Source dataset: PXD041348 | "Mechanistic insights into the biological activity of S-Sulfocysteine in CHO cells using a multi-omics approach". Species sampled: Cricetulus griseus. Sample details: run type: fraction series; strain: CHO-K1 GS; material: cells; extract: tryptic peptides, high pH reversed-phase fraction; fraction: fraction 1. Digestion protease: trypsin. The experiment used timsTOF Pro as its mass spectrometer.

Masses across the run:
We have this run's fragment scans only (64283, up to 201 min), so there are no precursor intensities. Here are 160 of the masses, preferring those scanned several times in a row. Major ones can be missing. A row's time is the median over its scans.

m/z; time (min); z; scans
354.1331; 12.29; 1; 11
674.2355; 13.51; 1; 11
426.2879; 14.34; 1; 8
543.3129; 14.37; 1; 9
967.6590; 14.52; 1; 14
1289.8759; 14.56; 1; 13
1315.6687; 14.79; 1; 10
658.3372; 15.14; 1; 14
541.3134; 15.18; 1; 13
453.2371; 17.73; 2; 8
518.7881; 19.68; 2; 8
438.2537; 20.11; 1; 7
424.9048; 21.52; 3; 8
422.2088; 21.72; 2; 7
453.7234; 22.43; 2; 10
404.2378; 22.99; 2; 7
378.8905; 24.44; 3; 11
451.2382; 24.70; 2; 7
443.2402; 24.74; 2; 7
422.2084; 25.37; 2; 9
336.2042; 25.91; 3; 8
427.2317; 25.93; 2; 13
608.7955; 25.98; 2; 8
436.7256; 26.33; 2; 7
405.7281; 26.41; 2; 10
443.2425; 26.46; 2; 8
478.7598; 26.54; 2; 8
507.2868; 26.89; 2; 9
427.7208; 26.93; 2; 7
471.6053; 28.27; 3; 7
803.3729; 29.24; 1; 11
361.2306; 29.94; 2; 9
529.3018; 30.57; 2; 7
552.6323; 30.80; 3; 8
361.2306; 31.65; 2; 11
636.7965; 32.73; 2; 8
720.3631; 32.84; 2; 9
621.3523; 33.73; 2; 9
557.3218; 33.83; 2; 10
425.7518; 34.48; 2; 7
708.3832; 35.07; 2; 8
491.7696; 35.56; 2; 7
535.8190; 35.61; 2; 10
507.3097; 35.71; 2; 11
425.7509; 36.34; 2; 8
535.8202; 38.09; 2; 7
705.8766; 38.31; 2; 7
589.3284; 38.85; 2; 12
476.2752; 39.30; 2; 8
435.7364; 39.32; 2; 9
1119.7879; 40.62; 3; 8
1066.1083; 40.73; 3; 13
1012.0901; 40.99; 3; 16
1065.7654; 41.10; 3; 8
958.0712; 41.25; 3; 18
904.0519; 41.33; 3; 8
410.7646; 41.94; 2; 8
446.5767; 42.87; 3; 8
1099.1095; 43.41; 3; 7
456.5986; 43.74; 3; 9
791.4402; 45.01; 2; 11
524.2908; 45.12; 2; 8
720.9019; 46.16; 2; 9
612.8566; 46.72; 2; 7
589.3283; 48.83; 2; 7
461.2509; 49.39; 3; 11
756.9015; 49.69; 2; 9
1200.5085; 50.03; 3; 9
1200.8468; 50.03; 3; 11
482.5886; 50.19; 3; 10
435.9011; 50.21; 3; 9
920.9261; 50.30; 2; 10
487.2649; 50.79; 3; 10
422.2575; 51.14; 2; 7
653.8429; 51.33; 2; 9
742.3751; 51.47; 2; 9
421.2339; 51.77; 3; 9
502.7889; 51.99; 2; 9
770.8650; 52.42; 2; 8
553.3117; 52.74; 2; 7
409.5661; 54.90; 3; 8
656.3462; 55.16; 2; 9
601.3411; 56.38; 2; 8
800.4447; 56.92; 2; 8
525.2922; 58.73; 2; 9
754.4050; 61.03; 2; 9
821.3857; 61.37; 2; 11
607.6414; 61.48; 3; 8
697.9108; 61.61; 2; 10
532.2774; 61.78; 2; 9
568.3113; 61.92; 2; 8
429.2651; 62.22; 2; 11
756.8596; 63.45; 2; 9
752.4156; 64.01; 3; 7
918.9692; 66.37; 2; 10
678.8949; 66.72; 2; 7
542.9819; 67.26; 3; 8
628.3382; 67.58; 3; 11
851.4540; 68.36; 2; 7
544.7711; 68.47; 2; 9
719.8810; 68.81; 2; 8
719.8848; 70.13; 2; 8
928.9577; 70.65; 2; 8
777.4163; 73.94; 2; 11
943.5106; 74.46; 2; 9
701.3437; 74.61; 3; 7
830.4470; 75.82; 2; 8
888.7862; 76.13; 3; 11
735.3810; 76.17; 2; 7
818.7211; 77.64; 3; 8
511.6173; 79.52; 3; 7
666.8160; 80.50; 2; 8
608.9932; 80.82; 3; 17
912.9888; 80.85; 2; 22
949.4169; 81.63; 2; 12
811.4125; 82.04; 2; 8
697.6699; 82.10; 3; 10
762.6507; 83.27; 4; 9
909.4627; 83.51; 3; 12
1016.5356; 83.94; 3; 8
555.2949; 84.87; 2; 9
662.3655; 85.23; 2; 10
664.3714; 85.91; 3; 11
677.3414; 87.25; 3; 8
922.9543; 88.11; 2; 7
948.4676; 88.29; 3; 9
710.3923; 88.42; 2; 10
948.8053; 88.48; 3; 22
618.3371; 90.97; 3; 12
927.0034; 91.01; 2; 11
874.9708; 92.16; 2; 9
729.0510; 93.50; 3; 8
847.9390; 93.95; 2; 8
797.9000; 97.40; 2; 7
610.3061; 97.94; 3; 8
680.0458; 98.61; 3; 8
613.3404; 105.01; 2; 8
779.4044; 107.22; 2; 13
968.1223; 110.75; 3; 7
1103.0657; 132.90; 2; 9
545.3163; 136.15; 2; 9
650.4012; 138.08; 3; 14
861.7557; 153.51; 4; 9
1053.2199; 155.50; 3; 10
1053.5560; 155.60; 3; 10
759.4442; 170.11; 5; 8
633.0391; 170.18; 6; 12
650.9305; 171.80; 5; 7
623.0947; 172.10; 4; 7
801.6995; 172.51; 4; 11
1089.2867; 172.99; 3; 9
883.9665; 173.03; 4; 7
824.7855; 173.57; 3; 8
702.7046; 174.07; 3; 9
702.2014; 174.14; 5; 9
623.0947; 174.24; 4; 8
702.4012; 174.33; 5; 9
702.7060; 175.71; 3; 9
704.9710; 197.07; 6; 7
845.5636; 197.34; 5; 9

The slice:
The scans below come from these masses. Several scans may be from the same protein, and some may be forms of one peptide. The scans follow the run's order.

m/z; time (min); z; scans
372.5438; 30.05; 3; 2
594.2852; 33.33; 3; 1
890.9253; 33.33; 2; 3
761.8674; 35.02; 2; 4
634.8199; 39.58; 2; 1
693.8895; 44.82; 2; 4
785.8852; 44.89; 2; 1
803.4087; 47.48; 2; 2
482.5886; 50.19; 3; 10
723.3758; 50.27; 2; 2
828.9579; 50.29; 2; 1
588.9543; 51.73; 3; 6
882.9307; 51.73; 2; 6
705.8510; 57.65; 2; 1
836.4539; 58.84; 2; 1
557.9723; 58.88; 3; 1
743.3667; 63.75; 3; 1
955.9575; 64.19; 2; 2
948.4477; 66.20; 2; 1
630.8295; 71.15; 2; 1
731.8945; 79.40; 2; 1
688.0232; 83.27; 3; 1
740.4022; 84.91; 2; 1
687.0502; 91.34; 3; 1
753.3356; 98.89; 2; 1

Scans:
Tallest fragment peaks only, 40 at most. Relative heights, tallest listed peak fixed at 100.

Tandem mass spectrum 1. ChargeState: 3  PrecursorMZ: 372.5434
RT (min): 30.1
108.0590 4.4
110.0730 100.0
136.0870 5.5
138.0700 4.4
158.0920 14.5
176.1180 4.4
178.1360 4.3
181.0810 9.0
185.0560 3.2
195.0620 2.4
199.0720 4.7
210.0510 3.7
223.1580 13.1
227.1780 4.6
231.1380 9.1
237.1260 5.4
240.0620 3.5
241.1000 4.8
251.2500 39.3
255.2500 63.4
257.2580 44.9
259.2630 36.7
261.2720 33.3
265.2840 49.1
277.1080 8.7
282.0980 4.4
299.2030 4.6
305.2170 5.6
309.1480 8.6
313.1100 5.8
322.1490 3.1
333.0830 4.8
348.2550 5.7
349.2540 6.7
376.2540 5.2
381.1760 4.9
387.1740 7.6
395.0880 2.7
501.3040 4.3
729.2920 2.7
Proposed peptides:
1. [TMTpro]-AHLDEAR: weak, 60%
Interpreted peaks:
| m/z | ion |
|---|---|
| 110.0730 | immonium H |
| 158.0920 | y1-NH3 |
| 305.2170 | cleaved tag |
| 348.2550 | a1 |
| 376.2540 | b1 |

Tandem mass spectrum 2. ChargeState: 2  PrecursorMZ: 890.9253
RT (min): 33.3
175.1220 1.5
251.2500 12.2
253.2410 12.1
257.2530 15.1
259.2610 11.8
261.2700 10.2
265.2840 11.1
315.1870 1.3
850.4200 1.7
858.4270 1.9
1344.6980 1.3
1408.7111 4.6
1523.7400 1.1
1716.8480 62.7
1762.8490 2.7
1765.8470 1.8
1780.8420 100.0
Proposed peptides:
1. [Acetyl]-SQDQGEK[TMTpro]ENPM[Oxidation]R: strong, 90%
Interpreted peaks:
| m/z | ion |
|---|---|
| 175.1220 | y1 |
| 1408.7111 | y9 |
| 1523.7400 | y10 |
| 1780.8420 | precursor |

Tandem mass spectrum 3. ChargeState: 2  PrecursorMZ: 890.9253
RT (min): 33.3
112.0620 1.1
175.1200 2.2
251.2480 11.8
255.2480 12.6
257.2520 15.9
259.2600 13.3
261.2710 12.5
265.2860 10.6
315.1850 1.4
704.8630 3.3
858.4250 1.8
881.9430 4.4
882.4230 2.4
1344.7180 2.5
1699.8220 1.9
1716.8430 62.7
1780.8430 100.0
Proposed peptides:
1. [Acetyl]-SQDQGEK[TMTpro]ENPM[Oxidation]R: weak, 60%
Interpreted peaks:
| m/z | ion |
|---|---|
| 175.1200 | y1 |
| 704.8630 | y9 2+ |
| 882.4230 | precursor-NH3 2+ |
| 1344.7180 | y9-CH4SO |
| 1780.8430 | precursor |

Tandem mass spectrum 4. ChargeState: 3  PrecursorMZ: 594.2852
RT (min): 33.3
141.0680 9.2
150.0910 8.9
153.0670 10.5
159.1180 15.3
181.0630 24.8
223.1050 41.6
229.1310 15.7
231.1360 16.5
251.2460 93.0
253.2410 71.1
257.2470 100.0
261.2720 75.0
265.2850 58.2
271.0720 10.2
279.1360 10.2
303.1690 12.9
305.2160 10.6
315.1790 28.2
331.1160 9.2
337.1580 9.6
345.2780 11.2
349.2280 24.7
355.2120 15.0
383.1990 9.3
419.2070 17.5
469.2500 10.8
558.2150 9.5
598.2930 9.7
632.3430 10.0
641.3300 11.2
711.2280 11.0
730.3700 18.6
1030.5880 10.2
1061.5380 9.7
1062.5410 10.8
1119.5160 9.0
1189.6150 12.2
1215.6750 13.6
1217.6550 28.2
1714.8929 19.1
Proposed peptides:
1. [Acetyl]-SQDQGEK[TMTpro]ENPM[Oxidation]R: weak, 60%
Interpreted peaks:
| m/z | ion |
|---|---|
| 153.0670 | y2-NH3 2+ |
| 305.2160 | cleaved tag |
| 419.2070 | y3 |
| 469.2500 | y4-CH4SO |
| 558.2150 | b5 |
| 598.2930 | y5-CH4SO |

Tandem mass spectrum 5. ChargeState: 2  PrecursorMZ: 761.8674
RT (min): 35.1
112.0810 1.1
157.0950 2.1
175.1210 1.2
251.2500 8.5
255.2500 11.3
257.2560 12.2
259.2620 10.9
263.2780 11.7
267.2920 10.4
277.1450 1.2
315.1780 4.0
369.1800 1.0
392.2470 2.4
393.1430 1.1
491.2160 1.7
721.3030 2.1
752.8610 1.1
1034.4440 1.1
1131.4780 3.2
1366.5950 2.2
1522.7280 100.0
Proposed peptides:
1. [TMTpro]-SPPSETEGSDGR: strong, 90%
Interpreted peaks:
| m/z | ion |
|---|---|
| 175.1210 | y1 |
| 392.2470 | b1 |
| 491.2160 | y5 |
| 721.3030 | y7 |
| 752.8610 | precursor-H2O 2+ |
| 1034.4440 | y10 |
| 1131.4780 | y11 |
| 1522.7280 | precursor |

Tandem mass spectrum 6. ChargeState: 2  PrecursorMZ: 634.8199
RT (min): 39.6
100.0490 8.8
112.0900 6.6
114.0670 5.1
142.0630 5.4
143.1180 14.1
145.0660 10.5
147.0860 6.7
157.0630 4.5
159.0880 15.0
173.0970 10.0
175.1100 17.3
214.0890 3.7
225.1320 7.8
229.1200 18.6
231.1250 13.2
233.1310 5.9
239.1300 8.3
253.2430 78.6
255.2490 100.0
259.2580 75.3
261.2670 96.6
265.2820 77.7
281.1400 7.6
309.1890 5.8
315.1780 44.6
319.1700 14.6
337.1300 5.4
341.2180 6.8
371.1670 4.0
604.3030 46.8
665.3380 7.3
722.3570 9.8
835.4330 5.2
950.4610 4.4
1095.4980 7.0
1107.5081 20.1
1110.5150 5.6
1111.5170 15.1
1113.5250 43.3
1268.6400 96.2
Proposed peptides:
1. [TMTpro]-SSADGLDSGR: strong, 90%
Interpreted peaks:
| m/z | ion |
|---|---|
| 319.1700 | y3 |
| 604.3030 | y6 |
| 665.3380 | b4 |
| 722.3570 | b5 |
| 835.4330 | b6 |
| 950.4610 | b7 |

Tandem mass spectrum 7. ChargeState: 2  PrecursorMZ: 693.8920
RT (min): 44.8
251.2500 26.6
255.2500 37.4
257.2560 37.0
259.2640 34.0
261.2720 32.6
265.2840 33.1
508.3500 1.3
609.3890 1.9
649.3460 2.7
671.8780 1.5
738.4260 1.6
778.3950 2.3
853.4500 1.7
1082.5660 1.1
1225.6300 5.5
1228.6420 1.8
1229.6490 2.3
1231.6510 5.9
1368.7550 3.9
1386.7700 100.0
Proposed peptides:
1. [TMTpro]-GTADETGK[TMTpro]: strong, 90%
Interpreted peaks:
| m/z | ion |
|---|---|
| 508.3500 | y2 |
| 609.3890 | y3 |
| 649.3460 | b4 |
| 738.4260 | y4 |
| 778.3950 | b5 |
| 853.4500 | y5 |
| 1386.7700 | precursor |

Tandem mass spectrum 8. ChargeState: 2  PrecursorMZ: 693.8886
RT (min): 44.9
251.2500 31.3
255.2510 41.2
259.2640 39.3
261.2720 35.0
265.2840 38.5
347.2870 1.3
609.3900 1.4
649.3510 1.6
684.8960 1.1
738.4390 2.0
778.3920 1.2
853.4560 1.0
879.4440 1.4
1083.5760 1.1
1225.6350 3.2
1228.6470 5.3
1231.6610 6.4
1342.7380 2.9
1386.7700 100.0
Same precursor as scan 7 and at about the same time. The peaks in common include scan 7's b4, b5, y3, y4 and y5.
Proposed peptides:
1. [TMTpro]-GTADETGK[TMTpro]: strong, 90%
Interpreted peaks:
| m/z | ion |
|---|---|
| 609.3900 | y3 |
| 649.3510 | b4 |
| 684.8960 | precursor-H2O 2+ |
| 738.4390 | y4 |
| 778.3920 | b5 |
| 853.4560 | y5 |
| 879.4440 | b6 |
| 1386.7700 | precursor |

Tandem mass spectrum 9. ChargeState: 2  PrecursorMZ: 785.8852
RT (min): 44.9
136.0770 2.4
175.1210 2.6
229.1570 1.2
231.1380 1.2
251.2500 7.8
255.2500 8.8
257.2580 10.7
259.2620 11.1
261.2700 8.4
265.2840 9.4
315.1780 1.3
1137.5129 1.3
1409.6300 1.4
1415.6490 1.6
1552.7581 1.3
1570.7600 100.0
Proposed peptides:
1. [TMTpro]-ESGGPTSSPEYR: weak, 60%
Interpreted peaks:
| m/z | ion |
|---|---|
| 136.0770 | immonium Y |
| 175.1210 | y1 |
| 1137.5129 | y11 |
| 1570.7600 | precursor |

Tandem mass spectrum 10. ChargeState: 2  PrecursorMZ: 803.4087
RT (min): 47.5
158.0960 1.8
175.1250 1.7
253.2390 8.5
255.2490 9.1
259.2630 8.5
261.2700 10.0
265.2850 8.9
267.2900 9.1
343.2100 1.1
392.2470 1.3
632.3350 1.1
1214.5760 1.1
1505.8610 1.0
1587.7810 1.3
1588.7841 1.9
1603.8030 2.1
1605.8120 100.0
Proposed peptides:
1. [TMTpro]-SPGQQGDESIAGR: weak, 60%
Interpreted peaks:
| m/z | ion |
|---|---|
| 392.2470 | b1 |
| 632.3350 | y6 |
| 1214.5760 | y12 |
| 1605.8120 | precursor |

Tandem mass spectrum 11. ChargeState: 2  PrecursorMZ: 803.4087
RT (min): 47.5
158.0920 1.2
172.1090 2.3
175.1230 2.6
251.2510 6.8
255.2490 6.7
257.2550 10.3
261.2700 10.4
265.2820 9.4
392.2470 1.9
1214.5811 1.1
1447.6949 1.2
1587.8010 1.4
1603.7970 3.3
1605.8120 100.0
Proposed peptides:
1. [TMTpro]-SPGQQGDESIAGR: weak, 60%
Interpreted peaks:
| m/z | ion |
|---|---|
| 158.0920 | y1-NH3 |
| 392.2470 | b1 |
| 1214.5811 | y12 |
| 1605.8120 | precursor |

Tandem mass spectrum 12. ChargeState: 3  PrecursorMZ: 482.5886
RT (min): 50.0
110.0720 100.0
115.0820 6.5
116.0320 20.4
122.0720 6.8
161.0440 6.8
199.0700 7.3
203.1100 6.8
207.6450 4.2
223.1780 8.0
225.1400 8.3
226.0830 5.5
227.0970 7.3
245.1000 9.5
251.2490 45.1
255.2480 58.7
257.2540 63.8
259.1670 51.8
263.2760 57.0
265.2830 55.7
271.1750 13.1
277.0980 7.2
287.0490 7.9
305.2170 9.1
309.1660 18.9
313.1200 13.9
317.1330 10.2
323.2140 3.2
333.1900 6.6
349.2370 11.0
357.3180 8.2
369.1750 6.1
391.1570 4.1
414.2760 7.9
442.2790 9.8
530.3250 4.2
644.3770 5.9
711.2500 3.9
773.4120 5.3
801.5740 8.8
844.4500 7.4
Proposed peptides:
1. [TMTpro]-HC[Carbamidomethyl]AENEILR: very strong, 99%
Interpreted peaks:
| m/z | ion |
|---|---|
| 110.0720 | immonium H |
| 271.1750 | y2-NH3 |
| 414.2760 | a1 |
| 442.2790 | b1 |
| 530.3250 | y4 |
| 644.3770 | y5 |
| 773.4120 | y6 |
| 844.4500 | y7 |

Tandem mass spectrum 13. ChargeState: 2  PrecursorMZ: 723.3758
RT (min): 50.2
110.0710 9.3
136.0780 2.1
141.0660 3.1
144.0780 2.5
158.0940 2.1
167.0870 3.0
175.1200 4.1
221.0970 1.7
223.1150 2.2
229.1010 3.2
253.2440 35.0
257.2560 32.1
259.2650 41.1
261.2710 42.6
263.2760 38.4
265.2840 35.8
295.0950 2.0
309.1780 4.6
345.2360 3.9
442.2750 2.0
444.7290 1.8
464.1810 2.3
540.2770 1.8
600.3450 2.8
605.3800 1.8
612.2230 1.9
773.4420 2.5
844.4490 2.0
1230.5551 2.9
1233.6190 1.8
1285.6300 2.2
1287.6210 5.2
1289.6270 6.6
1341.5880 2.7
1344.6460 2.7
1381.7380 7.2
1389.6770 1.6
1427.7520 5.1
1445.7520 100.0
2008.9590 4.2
Proposed peptides:
1. [TMTpro]-HC[Carbamidomethyl]AENEILR: strong, 90%
Interpreted peaks:
| m/z | ion |
|---|---|
| 110.0710 | immonium H |
| 158.0940 | y1-NH3 |
| 175.1200 | y1 |
| 442.2750 | b1 |
| 844.4490 | y7 |
| 1445.7520 | precursor |

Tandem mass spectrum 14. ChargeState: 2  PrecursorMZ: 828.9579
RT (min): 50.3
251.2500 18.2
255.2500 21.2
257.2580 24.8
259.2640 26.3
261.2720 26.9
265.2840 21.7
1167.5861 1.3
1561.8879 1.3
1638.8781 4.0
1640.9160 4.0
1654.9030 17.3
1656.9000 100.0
Proposed peptides:
1. [TMTpro]-SVTENQENK[TMTpro]: weak, 60%
Interpreted peaks:
| m/z | ion |
|---|---|
| 1656.9000 | precursor |

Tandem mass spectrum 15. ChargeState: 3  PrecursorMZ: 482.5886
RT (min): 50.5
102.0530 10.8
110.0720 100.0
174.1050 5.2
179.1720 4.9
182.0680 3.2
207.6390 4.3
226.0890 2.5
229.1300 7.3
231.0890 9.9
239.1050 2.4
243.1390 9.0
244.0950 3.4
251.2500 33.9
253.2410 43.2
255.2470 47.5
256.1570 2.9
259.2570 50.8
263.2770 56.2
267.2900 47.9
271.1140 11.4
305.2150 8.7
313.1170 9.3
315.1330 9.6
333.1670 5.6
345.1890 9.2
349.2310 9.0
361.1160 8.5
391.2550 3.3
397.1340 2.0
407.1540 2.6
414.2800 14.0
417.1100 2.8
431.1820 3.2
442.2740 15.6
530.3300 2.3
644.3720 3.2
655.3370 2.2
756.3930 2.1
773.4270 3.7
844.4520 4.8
The same precursor as scan 12. Shared peaks include that scan's b1, y4, y5 and y7.
Proposed peptides:
1. [TMTpro]-HC[Carbamidomethyl]AENEILR: very strong, 99%
Interpreted peaks:
| m/z | ion |
|---|---|
| 110.0720 | immonium H |
| 305.2150 | cleaved tag |
| 315.1330 | int(AEN) |
| 361.1160 | int(C[Carbamidomethyl]AE) |
| 414.2800 | a1 |
| 442.2740 | b1 |
| 530.3300 | y4 |
| 644.3720 | y5 |
| 655.3370 | b3-H2O |
| 756.3930 | y6-NH3 |
| 844.4520 | y7 |

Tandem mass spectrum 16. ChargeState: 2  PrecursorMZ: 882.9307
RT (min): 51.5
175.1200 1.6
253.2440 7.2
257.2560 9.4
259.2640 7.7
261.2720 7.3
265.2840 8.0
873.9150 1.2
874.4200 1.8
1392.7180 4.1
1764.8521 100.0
Proposed peptides:
1. [Acetyl]-SQDQGEK[TMTpro]ENPMR: weak, 60%
Interpreted peaks:
| m/z | ion |
|---|---|
| 175.1200 | y1 |
| 873.9150 | precursor-H2O 2+ |
| 874.4200 | precursor-NH3 2+ |
| 1392.7180 | y9 |
| 1764.8521 | precursor |

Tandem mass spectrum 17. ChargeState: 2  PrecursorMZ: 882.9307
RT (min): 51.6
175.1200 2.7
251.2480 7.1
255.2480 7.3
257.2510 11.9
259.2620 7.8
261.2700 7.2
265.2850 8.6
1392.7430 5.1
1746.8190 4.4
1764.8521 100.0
Proposed peptides:
1. [Acetyl]-SQDQGEK[TMTpro]ENPMR: weak, 60%
Interpreted peaks:
| m/z | ion |
|---|---|
| 175.1200 | y1 |
| 1392.7430 | y9 |
| 1764.8521 | precursor |

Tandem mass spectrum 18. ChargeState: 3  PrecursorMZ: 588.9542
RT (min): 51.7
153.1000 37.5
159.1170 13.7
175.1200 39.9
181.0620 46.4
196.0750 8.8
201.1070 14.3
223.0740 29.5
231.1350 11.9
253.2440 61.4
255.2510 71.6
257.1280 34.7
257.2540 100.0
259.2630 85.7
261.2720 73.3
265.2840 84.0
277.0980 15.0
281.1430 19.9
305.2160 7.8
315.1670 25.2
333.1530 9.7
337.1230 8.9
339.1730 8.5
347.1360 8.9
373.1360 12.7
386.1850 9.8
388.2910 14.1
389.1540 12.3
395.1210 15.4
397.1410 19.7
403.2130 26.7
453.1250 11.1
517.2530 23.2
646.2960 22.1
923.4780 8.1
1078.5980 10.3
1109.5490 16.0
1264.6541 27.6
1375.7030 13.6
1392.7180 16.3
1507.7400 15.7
Compared with scan 2, this peptide measures about 16.00 Da lighter. Recurring here: that scan's y1. Shifted by that mass: scan 2's y9 to 1392.7180, y10 to 1507.7400.
Proposed peptides:
1. [Acetyl]-SQDQGEK[TMTpro]ENPMR: very strong, 99%
Interpreted peaks:
| m/z | ion |
|---|---|
| 175.1200 | y1 |
| 305.2160 | cleaved tag |
| 373.1360 | b3 |
| 386.1850 | y3-NH3 |
| 403.2130 | y3 |
| 517.2530 | y4 |
| 646.2960 | y5 |
| 1078.5980 | y6 |
| 1264.6541 | y8 |
| 1375.7030 | y9-NH3 |
| 1392.7180 | y9 |
| 1507.7400 | y10 |

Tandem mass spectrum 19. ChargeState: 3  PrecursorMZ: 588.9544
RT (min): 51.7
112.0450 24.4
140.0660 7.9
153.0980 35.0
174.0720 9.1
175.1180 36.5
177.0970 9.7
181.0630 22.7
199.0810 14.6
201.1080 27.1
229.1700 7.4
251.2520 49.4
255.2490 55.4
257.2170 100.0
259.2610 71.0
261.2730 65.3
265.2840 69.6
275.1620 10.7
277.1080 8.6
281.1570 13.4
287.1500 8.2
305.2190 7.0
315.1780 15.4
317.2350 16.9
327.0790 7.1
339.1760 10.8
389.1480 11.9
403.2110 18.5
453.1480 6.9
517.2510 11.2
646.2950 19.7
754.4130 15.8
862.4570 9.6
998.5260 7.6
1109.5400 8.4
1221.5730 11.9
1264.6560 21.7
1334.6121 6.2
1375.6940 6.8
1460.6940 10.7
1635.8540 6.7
The same precursor as scan 18 and at about the same time. Shared peaks include scan 18's y1, y3, y4, y5 and y8.
Proposed peptides:
1. [Acetyl]-SQDQGEK[TMTpro]ENPMR: strong, 90%
Interpreted peaks:
| m/z | ion |
|---|---|
| 175.1180 | y1 |
| 403.2110 | y3 |
| 517.2510 | y4 |
| 646.2950 | y5 |
| 1264.6560 | y8 |
| 1375.6940 | y9-NH3 |

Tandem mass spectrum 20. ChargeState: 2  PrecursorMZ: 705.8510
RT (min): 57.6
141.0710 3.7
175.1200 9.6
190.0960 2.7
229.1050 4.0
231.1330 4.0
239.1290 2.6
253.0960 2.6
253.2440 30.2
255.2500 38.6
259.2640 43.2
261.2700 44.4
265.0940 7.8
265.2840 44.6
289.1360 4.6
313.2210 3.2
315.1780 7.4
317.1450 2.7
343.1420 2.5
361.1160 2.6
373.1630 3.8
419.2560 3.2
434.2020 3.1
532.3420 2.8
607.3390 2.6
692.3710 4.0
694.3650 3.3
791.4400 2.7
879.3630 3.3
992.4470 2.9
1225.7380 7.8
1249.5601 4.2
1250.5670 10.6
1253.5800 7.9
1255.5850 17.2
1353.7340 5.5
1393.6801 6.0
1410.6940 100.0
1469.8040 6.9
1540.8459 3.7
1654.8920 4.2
Proposed peptides:
1. [TMTpro]-NIC[Carbamidomethyl]VGESGDR: strong, 85%
Interpreted peaks:
| m/z | ion |
|---|---|
| 175.1200 | y1 |
| 419.2560 | b1 |
| 434.2020 | y4 |
| 532.3420 | b2 |
| 692.3710 | b3 |
| 791.4400 | b4 |
| 879.3630 | y8 |
| 992.4470 | y9 |
| 1410.6940 | precursor |

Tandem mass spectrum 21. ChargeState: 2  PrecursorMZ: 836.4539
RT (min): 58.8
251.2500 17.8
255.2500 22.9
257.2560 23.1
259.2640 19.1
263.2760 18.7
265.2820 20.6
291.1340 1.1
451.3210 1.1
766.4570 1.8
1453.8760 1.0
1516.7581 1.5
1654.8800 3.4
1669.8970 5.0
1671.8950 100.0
Proposed peptides:
1. [TMTpro]-ASQEDASEVK[TMTpro]: weak, 60%
Interpreted peaks:
| m/z | ion |
|---|---|
| 451.3210 | y1 |
| 766.4570 | y4 |
| 1671.8950 | precursor |

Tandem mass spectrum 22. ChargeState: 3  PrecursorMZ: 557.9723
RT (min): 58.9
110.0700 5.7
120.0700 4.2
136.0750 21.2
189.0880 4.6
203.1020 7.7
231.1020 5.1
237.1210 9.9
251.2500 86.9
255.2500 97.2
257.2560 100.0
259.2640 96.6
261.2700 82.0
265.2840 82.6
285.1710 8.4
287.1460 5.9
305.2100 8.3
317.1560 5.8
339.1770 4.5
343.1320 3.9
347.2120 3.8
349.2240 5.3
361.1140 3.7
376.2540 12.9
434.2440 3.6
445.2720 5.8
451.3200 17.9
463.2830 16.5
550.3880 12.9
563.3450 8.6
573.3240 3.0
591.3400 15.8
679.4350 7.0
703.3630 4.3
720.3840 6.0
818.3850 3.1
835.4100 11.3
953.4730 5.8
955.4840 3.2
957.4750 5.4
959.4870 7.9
Proposed peptides:
1. [TMTpro]-ASQEDASEVK[TMTpro]: very strong, 99%
Interpreted peaks:
| m/z | ion |
|---|---|
| 376.2540 | b1 |
| 445.2720 | b2-H2O |
| 451.3200 | y1 |
| 463.2830 | b2 |
| 550.3880 | y2 |
| 563.3450 | a3 |
| 591.3400 | b3 |
| 679.4350 | y3 |
| 703.3630 | b4-NH3 |
| 720.3840 | b4 |
| 818.3850 | b5-NH3 |
| 835.4100 | b5 |

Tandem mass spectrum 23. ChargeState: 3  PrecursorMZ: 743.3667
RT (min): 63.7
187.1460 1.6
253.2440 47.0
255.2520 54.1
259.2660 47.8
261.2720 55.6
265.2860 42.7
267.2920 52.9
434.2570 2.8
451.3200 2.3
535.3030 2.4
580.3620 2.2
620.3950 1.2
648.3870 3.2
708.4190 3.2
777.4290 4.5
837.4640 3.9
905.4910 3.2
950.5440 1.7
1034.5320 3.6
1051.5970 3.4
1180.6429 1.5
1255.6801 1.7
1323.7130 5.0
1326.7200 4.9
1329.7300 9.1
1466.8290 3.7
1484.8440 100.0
Proposed peptides: unknown
Several fragments fit a peptide of similar m/z: [TMTpro]-ETIEQEK[TMTpro], 2+, precursor 742.92. Ions: y1 451.3200, b2 535.3030, y2 580.3620, b3 648.3870, y3 708.4190, b4 777.4290, y4 837.4640, b5 905.4910, y5 950.5440, b6 1034.5320, y6 1051.5970

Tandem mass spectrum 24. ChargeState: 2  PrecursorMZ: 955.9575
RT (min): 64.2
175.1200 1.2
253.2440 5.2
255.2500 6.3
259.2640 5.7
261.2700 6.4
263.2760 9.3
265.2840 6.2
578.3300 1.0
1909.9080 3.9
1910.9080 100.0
Proposed peptides:
1. [TMTpro]-C[Carbamidomethyl]LPSEEAQSEETAR: weak, 60%
Interpreted peaks:
| m/z | ion |
|---|---|
| 175.1200 | y1 |
| 578.3300 | b2 |
| 1910.9080 | precursor |

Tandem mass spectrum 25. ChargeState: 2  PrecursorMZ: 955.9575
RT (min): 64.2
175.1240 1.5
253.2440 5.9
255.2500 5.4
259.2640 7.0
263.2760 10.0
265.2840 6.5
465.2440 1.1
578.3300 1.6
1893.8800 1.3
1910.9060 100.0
Proposed peptides:
1. [TMTpro]-C[Carbamidomethyl]LPSEEAQSEETAR: weak, 60%
Interpreted peaks:
| m/z | ion |
|---|---|
| 465.2440 | b1 |
| 578.3300 | b2 |
| 1910.9060 | precursor |

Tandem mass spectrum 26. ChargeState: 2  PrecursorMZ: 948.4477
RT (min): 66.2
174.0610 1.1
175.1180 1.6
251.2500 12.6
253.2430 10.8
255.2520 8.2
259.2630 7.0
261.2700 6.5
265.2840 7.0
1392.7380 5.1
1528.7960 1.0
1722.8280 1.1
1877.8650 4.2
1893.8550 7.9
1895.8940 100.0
Proposed peptides:
1. [Acetyl]-MSQDQGEK[TMTpro]ENPMR: strong, 90%
Interpreted peaks:
| m/z | ion |
|---|---|
| 174.0610 | b1 |
| 175.1180 | y1 |
| 1392.7380 | y9 |
| 1722.8280 | y12 |
| 1895.8940 | precursor |

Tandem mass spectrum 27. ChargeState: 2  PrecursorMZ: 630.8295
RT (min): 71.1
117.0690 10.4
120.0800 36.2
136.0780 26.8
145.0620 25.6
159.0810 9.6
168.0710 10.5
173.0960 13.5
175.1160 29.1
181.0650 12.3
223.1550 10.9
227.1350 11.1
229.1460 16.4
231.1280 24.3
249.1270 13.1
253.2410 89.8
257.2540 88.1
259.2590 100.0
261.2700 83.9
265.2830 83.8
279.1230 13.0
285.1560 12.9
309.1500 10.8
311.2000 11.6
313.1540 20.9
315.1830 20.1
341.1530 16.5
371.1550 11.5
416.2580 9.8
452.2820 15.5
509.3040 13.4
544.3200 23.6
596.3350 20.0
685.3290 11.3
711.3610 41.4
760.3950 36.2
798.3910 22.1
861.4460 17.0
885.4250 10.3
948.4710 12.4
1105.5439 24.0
Proposed peptides:
1. [TMTpro]-AAEEFYAR: strong, 90%
Interpreted peaks:
| m/z | ion |
|---|---|
| 120.0800 | immonium F |
| 136.0780 | immonium Y |
| 175.1160 | y1 |
| 685.3290 | y5 |
| 885.4250 | y7 |

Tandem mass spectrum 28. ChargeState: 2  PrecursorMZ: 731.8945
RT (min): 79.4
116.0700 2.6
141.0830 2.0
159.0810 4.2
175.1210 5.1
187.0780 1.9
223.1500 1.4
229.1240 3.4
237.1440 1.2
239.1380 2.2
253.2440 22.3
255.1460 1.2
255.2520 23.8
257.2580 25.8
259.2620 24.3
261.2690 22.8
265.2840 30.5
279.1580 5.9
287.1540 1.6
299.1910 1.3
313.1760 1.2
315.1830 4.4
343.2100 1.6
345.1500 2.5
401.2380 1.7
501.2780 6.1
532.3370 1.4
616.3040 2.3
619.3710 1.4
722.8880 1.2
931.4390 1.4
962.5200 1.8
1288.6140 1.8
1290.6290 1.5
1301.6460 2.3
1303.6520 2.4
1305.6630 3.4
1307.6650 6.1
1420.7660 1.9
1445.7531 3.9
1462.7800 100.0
Proposed peptides:
1. [TMTpro]-NISLDDASAPR: strong, 90%
Interpreted peaks:
| m/z | ion |
|---|---|
| 175.1210 | y1 |
| 255.1460 | y2-NH3 |
| 343.2100 | y3 |
| 501.2780 | y5 |
| 532.3370 | b2 |
| 616.3040 | y6 |
| 619.3710 | b3 |
| 722.8880 | precursor-H2O 2+ |
| 931.4390 | y9 |
| 962.5200 | b6 |
| 1462.7800 | precursor |

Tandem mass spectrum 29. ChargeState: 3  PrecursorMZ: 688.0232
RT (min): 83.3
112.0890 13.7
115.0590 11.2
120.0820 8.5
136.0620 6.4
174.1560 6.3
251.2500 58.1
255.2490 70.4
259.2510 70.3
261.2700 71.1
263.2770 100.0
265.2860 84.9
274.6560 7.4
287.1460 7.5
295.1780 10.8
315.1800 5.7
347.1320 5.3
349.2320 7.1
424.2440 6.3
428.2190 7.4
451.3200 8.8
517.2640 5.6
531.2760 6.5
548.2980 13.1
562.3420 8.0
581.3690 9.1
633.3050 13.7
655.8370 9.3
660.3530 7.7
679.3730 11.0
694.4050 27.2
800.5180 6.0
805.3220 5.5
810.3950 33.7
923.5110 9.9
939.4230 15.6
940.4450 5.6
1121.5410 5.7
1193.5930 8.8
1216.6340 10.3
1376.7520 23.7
Proposed peptides:
1. [TMTpro]-QDFDEVTTQNEK[TMTpro]: very strong, 99%
Interpreted peaks:
| m/z | ion |
|---|---|
| 120.0820 | immonium F |
| 451.3200 | y1 |
| 531.2760 | b2-NH3 |
| 548.2980 | b2 |
| 694.4050 | y3 |
| 810.3950 | b4 |
| 923.5110 | y5 |
| 1121.5410 | b7-H2O |

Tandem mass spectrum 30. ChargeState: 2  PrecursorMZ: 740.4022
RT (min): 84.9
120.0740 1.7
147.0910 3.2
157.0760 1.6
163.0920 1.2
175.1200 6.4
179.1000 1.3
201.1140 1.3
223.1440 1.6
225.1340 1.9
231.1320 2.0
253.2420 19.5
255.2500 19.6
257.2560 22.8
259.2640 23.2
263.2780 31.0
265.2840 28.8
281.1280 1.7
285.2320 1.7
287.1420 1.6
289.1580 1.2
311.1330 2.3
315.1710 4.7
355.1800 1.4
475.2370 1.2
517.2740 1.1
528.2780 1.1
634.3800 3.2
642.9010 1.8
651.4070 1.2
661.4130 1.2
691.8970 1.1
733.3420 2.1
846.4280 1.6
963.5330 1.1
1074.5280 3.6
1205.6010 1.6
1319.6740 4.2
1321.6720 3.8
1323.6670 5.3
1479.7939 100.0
Proposed peptides:
1. [TMTpro]-TLDISENEVR: moderate, 80%
Interpreted peaks:
| m/z | ion |
|---|---|
| 175.1200 | y1 |
| 517.2740 | y4 |
| 634.3800 | b3 |
| 733.3420 | y6 |
| 846.4280 | y7 |
| 963.5330 | b6 |
| 1074.5280 | y9 |
| 1479.7939 | precursor |

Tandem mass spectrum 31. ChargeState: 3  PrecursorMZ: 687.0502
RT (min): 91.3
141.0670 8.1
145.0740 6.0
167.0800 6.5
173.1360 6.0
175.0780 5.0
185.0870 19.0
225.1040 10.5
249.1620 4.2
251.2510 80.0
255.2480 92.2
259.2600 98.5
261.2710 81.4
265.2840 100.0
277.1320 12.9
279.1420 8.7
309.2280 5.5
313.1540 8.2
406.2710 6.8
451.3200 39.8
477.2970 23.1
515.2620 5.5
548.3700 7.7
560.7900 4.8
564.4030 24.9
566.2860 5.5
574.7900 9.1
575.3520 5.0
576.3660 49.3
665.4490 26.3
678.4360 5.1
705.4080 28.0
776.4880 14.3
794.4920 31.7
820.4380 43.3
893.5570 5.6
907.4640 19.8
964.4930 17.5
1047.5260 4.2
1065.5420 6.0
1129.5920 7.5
Proposed peptides:
1. [TMTpro]-TAVEDSGTTVETIK[TMTpro]: very strong, 99%
Interpreted peaks:
| m/z | ion |
|---|---|
| 451.3200 | y1 |
| 477.2970 | b2 |
| 548.3700 | a3 |
| 564.4030 | y2 |
| 576.3660 | b3 |
| 665.4490 | y3 |
| 705.4080 | b4 |
| 776.4880 | y4-H2O |
| 794.4920 | y4 |
| 820.4380 | b5 |
| 893.5570 | y5 |
| 907.4640 | b6 |
| 964.4930 | b7 |
| 1047.5260 | b8-H2O |
| 1065.5420 | b8 |

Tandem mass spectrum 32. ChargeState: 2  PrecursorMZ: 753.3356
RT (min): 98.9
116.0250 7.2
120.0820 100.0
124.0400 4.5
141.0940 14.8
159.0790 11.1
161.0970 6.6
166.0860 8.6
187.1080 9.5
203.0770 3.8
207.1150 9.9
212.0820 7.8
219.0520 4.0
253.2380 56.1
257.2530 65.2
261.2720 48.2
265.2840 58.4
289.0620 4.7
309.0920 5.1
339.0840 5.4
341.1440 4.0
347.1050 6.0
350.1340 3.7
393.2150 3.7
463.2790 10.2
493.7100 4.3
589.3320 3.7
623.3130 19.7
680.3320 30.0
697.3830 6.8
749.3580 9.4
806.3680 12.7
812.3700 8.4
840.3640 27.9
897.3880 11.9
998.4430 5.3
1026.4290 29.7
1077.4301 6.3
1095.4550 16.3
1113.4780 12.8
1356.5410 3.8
Proposed peptides:
1. [TMTpro]-GTC[Carbamidomethyl]GC[Carbamidomethyl]GESFNI: very strong, 99%
Interpreted peaks:
| m/z | ion |
|---|---|
| 120.0820 | immonium F |
| 393.2150 | y3 |
| 463.2790 | b2 |
| 623.3130 | b3 |
| 680.3320 | b4 |
| 812.3700 | a5 |
| 840.3640 | b5 |
| 897.3880 | b6 |
| 1026.4290 | b7 |
| 1095.4550 | b8-H2O |
| 1113.4780 | b8 |
| 1356.5410 | b10-H2O |

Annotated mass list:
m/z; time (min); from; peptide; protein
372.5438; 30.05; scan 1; [TMTpro]-AHLDEAR (uncertain); Rnf20, if the peptide is right
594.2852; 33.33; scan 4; [Acetyl]-SQDQGEK[TMTpro]ENPM[Oxidation]R (uncertain); Rpl11, if the peptide is right
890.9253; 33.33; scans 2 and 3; [Acetyl]-SQDQGEK[TMTpro]ENPM[Oxidation]R; Rpl11
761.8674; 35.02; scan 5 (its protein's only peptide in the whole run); [TMTpro]-SPPSETEGSDGR; Pip4k2c (rests on one peptide)
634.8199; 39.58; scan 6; [TMTpro]-SSADGLDSGR; Rpl11
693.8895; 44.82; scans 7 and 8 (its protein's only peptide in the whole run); [TMTpro]-GTADETGK[TMTpro]; Ap2m1 (rests on one peptide)
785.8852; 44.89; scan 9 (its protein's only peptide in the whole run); [TMTpro]-ESGGPTSSPEYR (uncertain); Hs1bp3, if the peptide is right (rests on one peptide)
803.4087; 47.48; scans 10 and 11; [TMTpro]-SPGQQGDESIAGR (uncertain); Tns3, if the peptide is right
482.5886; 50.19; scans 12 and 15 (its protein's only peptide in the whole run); [TMTpro]-HC[Carbamidomethyl]AENEILR; Nnmt (rests on one peptide)
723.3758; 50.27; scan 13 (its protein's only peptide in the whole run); [TMTpro]-HC[Carbamidomethyl]AENEILR; Nnmt (rests on one peptide)
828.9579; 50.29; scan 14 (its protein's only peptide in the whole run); [TMTpro]-SVTENQENK[TMTpro] (uncertain); Med17, if the peptide is right (rests on one peptide)
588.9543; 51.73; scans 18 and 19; [Acetyl]-SQDQGEK[TMTpro]ENPMR; Rpl11
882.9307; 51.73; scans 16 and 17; [Acetyl]-SQDQGEK[TMTpro]ENPMR (uncertain); Rpl11, if the peptide is right
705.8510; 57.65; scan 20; [TMTpro]-NIC[Carbamidomethyl]VGESGDR; Rpl11
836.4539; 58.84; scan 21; [TMTpro]-ASQEDASEVK[TMTpro] (uncertain); Rnf20, if the peptide is right
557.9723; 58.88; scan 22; [TMTpro]-ASQEDASEVK[TMTpro]; Rnf20
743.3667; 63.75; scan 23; unknown; -
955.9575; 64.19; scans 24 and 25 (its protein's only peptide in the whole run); [TMTpro]-C[Carbamidomethyl]LPSEEAQSEETAR (uncertain); Wwox, if the peptide is right (rests on one peptide)
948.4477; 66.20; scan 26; [Acetyl]-MSQDQGEK[TMTpro]ENPMR; Rpl11
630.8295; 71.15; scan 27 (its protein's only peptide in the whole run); [TMTpro]-AAEEFYAR; Zwilch (rests on one peptide)
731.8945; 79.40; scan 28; [TMTpro]-NISLDDASAPR; Csde1
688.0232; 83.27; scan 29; [TMTpro]-QDFDEVTTQNEK[TMTpro]; Rnf20
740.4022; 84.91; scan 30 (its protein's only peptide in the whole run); [TMTpro]-TLDISENEVR (uncertain); Lrsam1, if the peptide is right (rests on one peptide)
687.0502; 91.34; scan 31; [TMTpro]-TAVEDSGTTVETIK[TMTpro]; Rnf20
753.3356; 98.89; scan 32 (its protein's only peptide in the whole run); [TMTpro]-GTC[Carbamidomethyl]GC[Carbamidomethyl]GESFNI; Iron-sulfur cluster assembly 1 homolog, mitochondrial (G3I2A9) (rests on one peptide)

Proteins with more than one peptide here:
- Scans 2, 6, 18, 19, 20 and 26: 4 peptides of Elongin-A (Rpl11, A0A8C2MP66). These scans cover residues 1-13, 23-32 and 448-457 of its 882 residues. Scans 3, 4, 16 and 17 may belong here too.
- Scans 22, 29 and 31: 3 peptides of E3 ubiquitin protein ligase (Rnf20, G3HJY1). These scans cover residues 23-36, 351-362 and 552-561 of its 975 residues. Scans 1 and 21 may belong here too.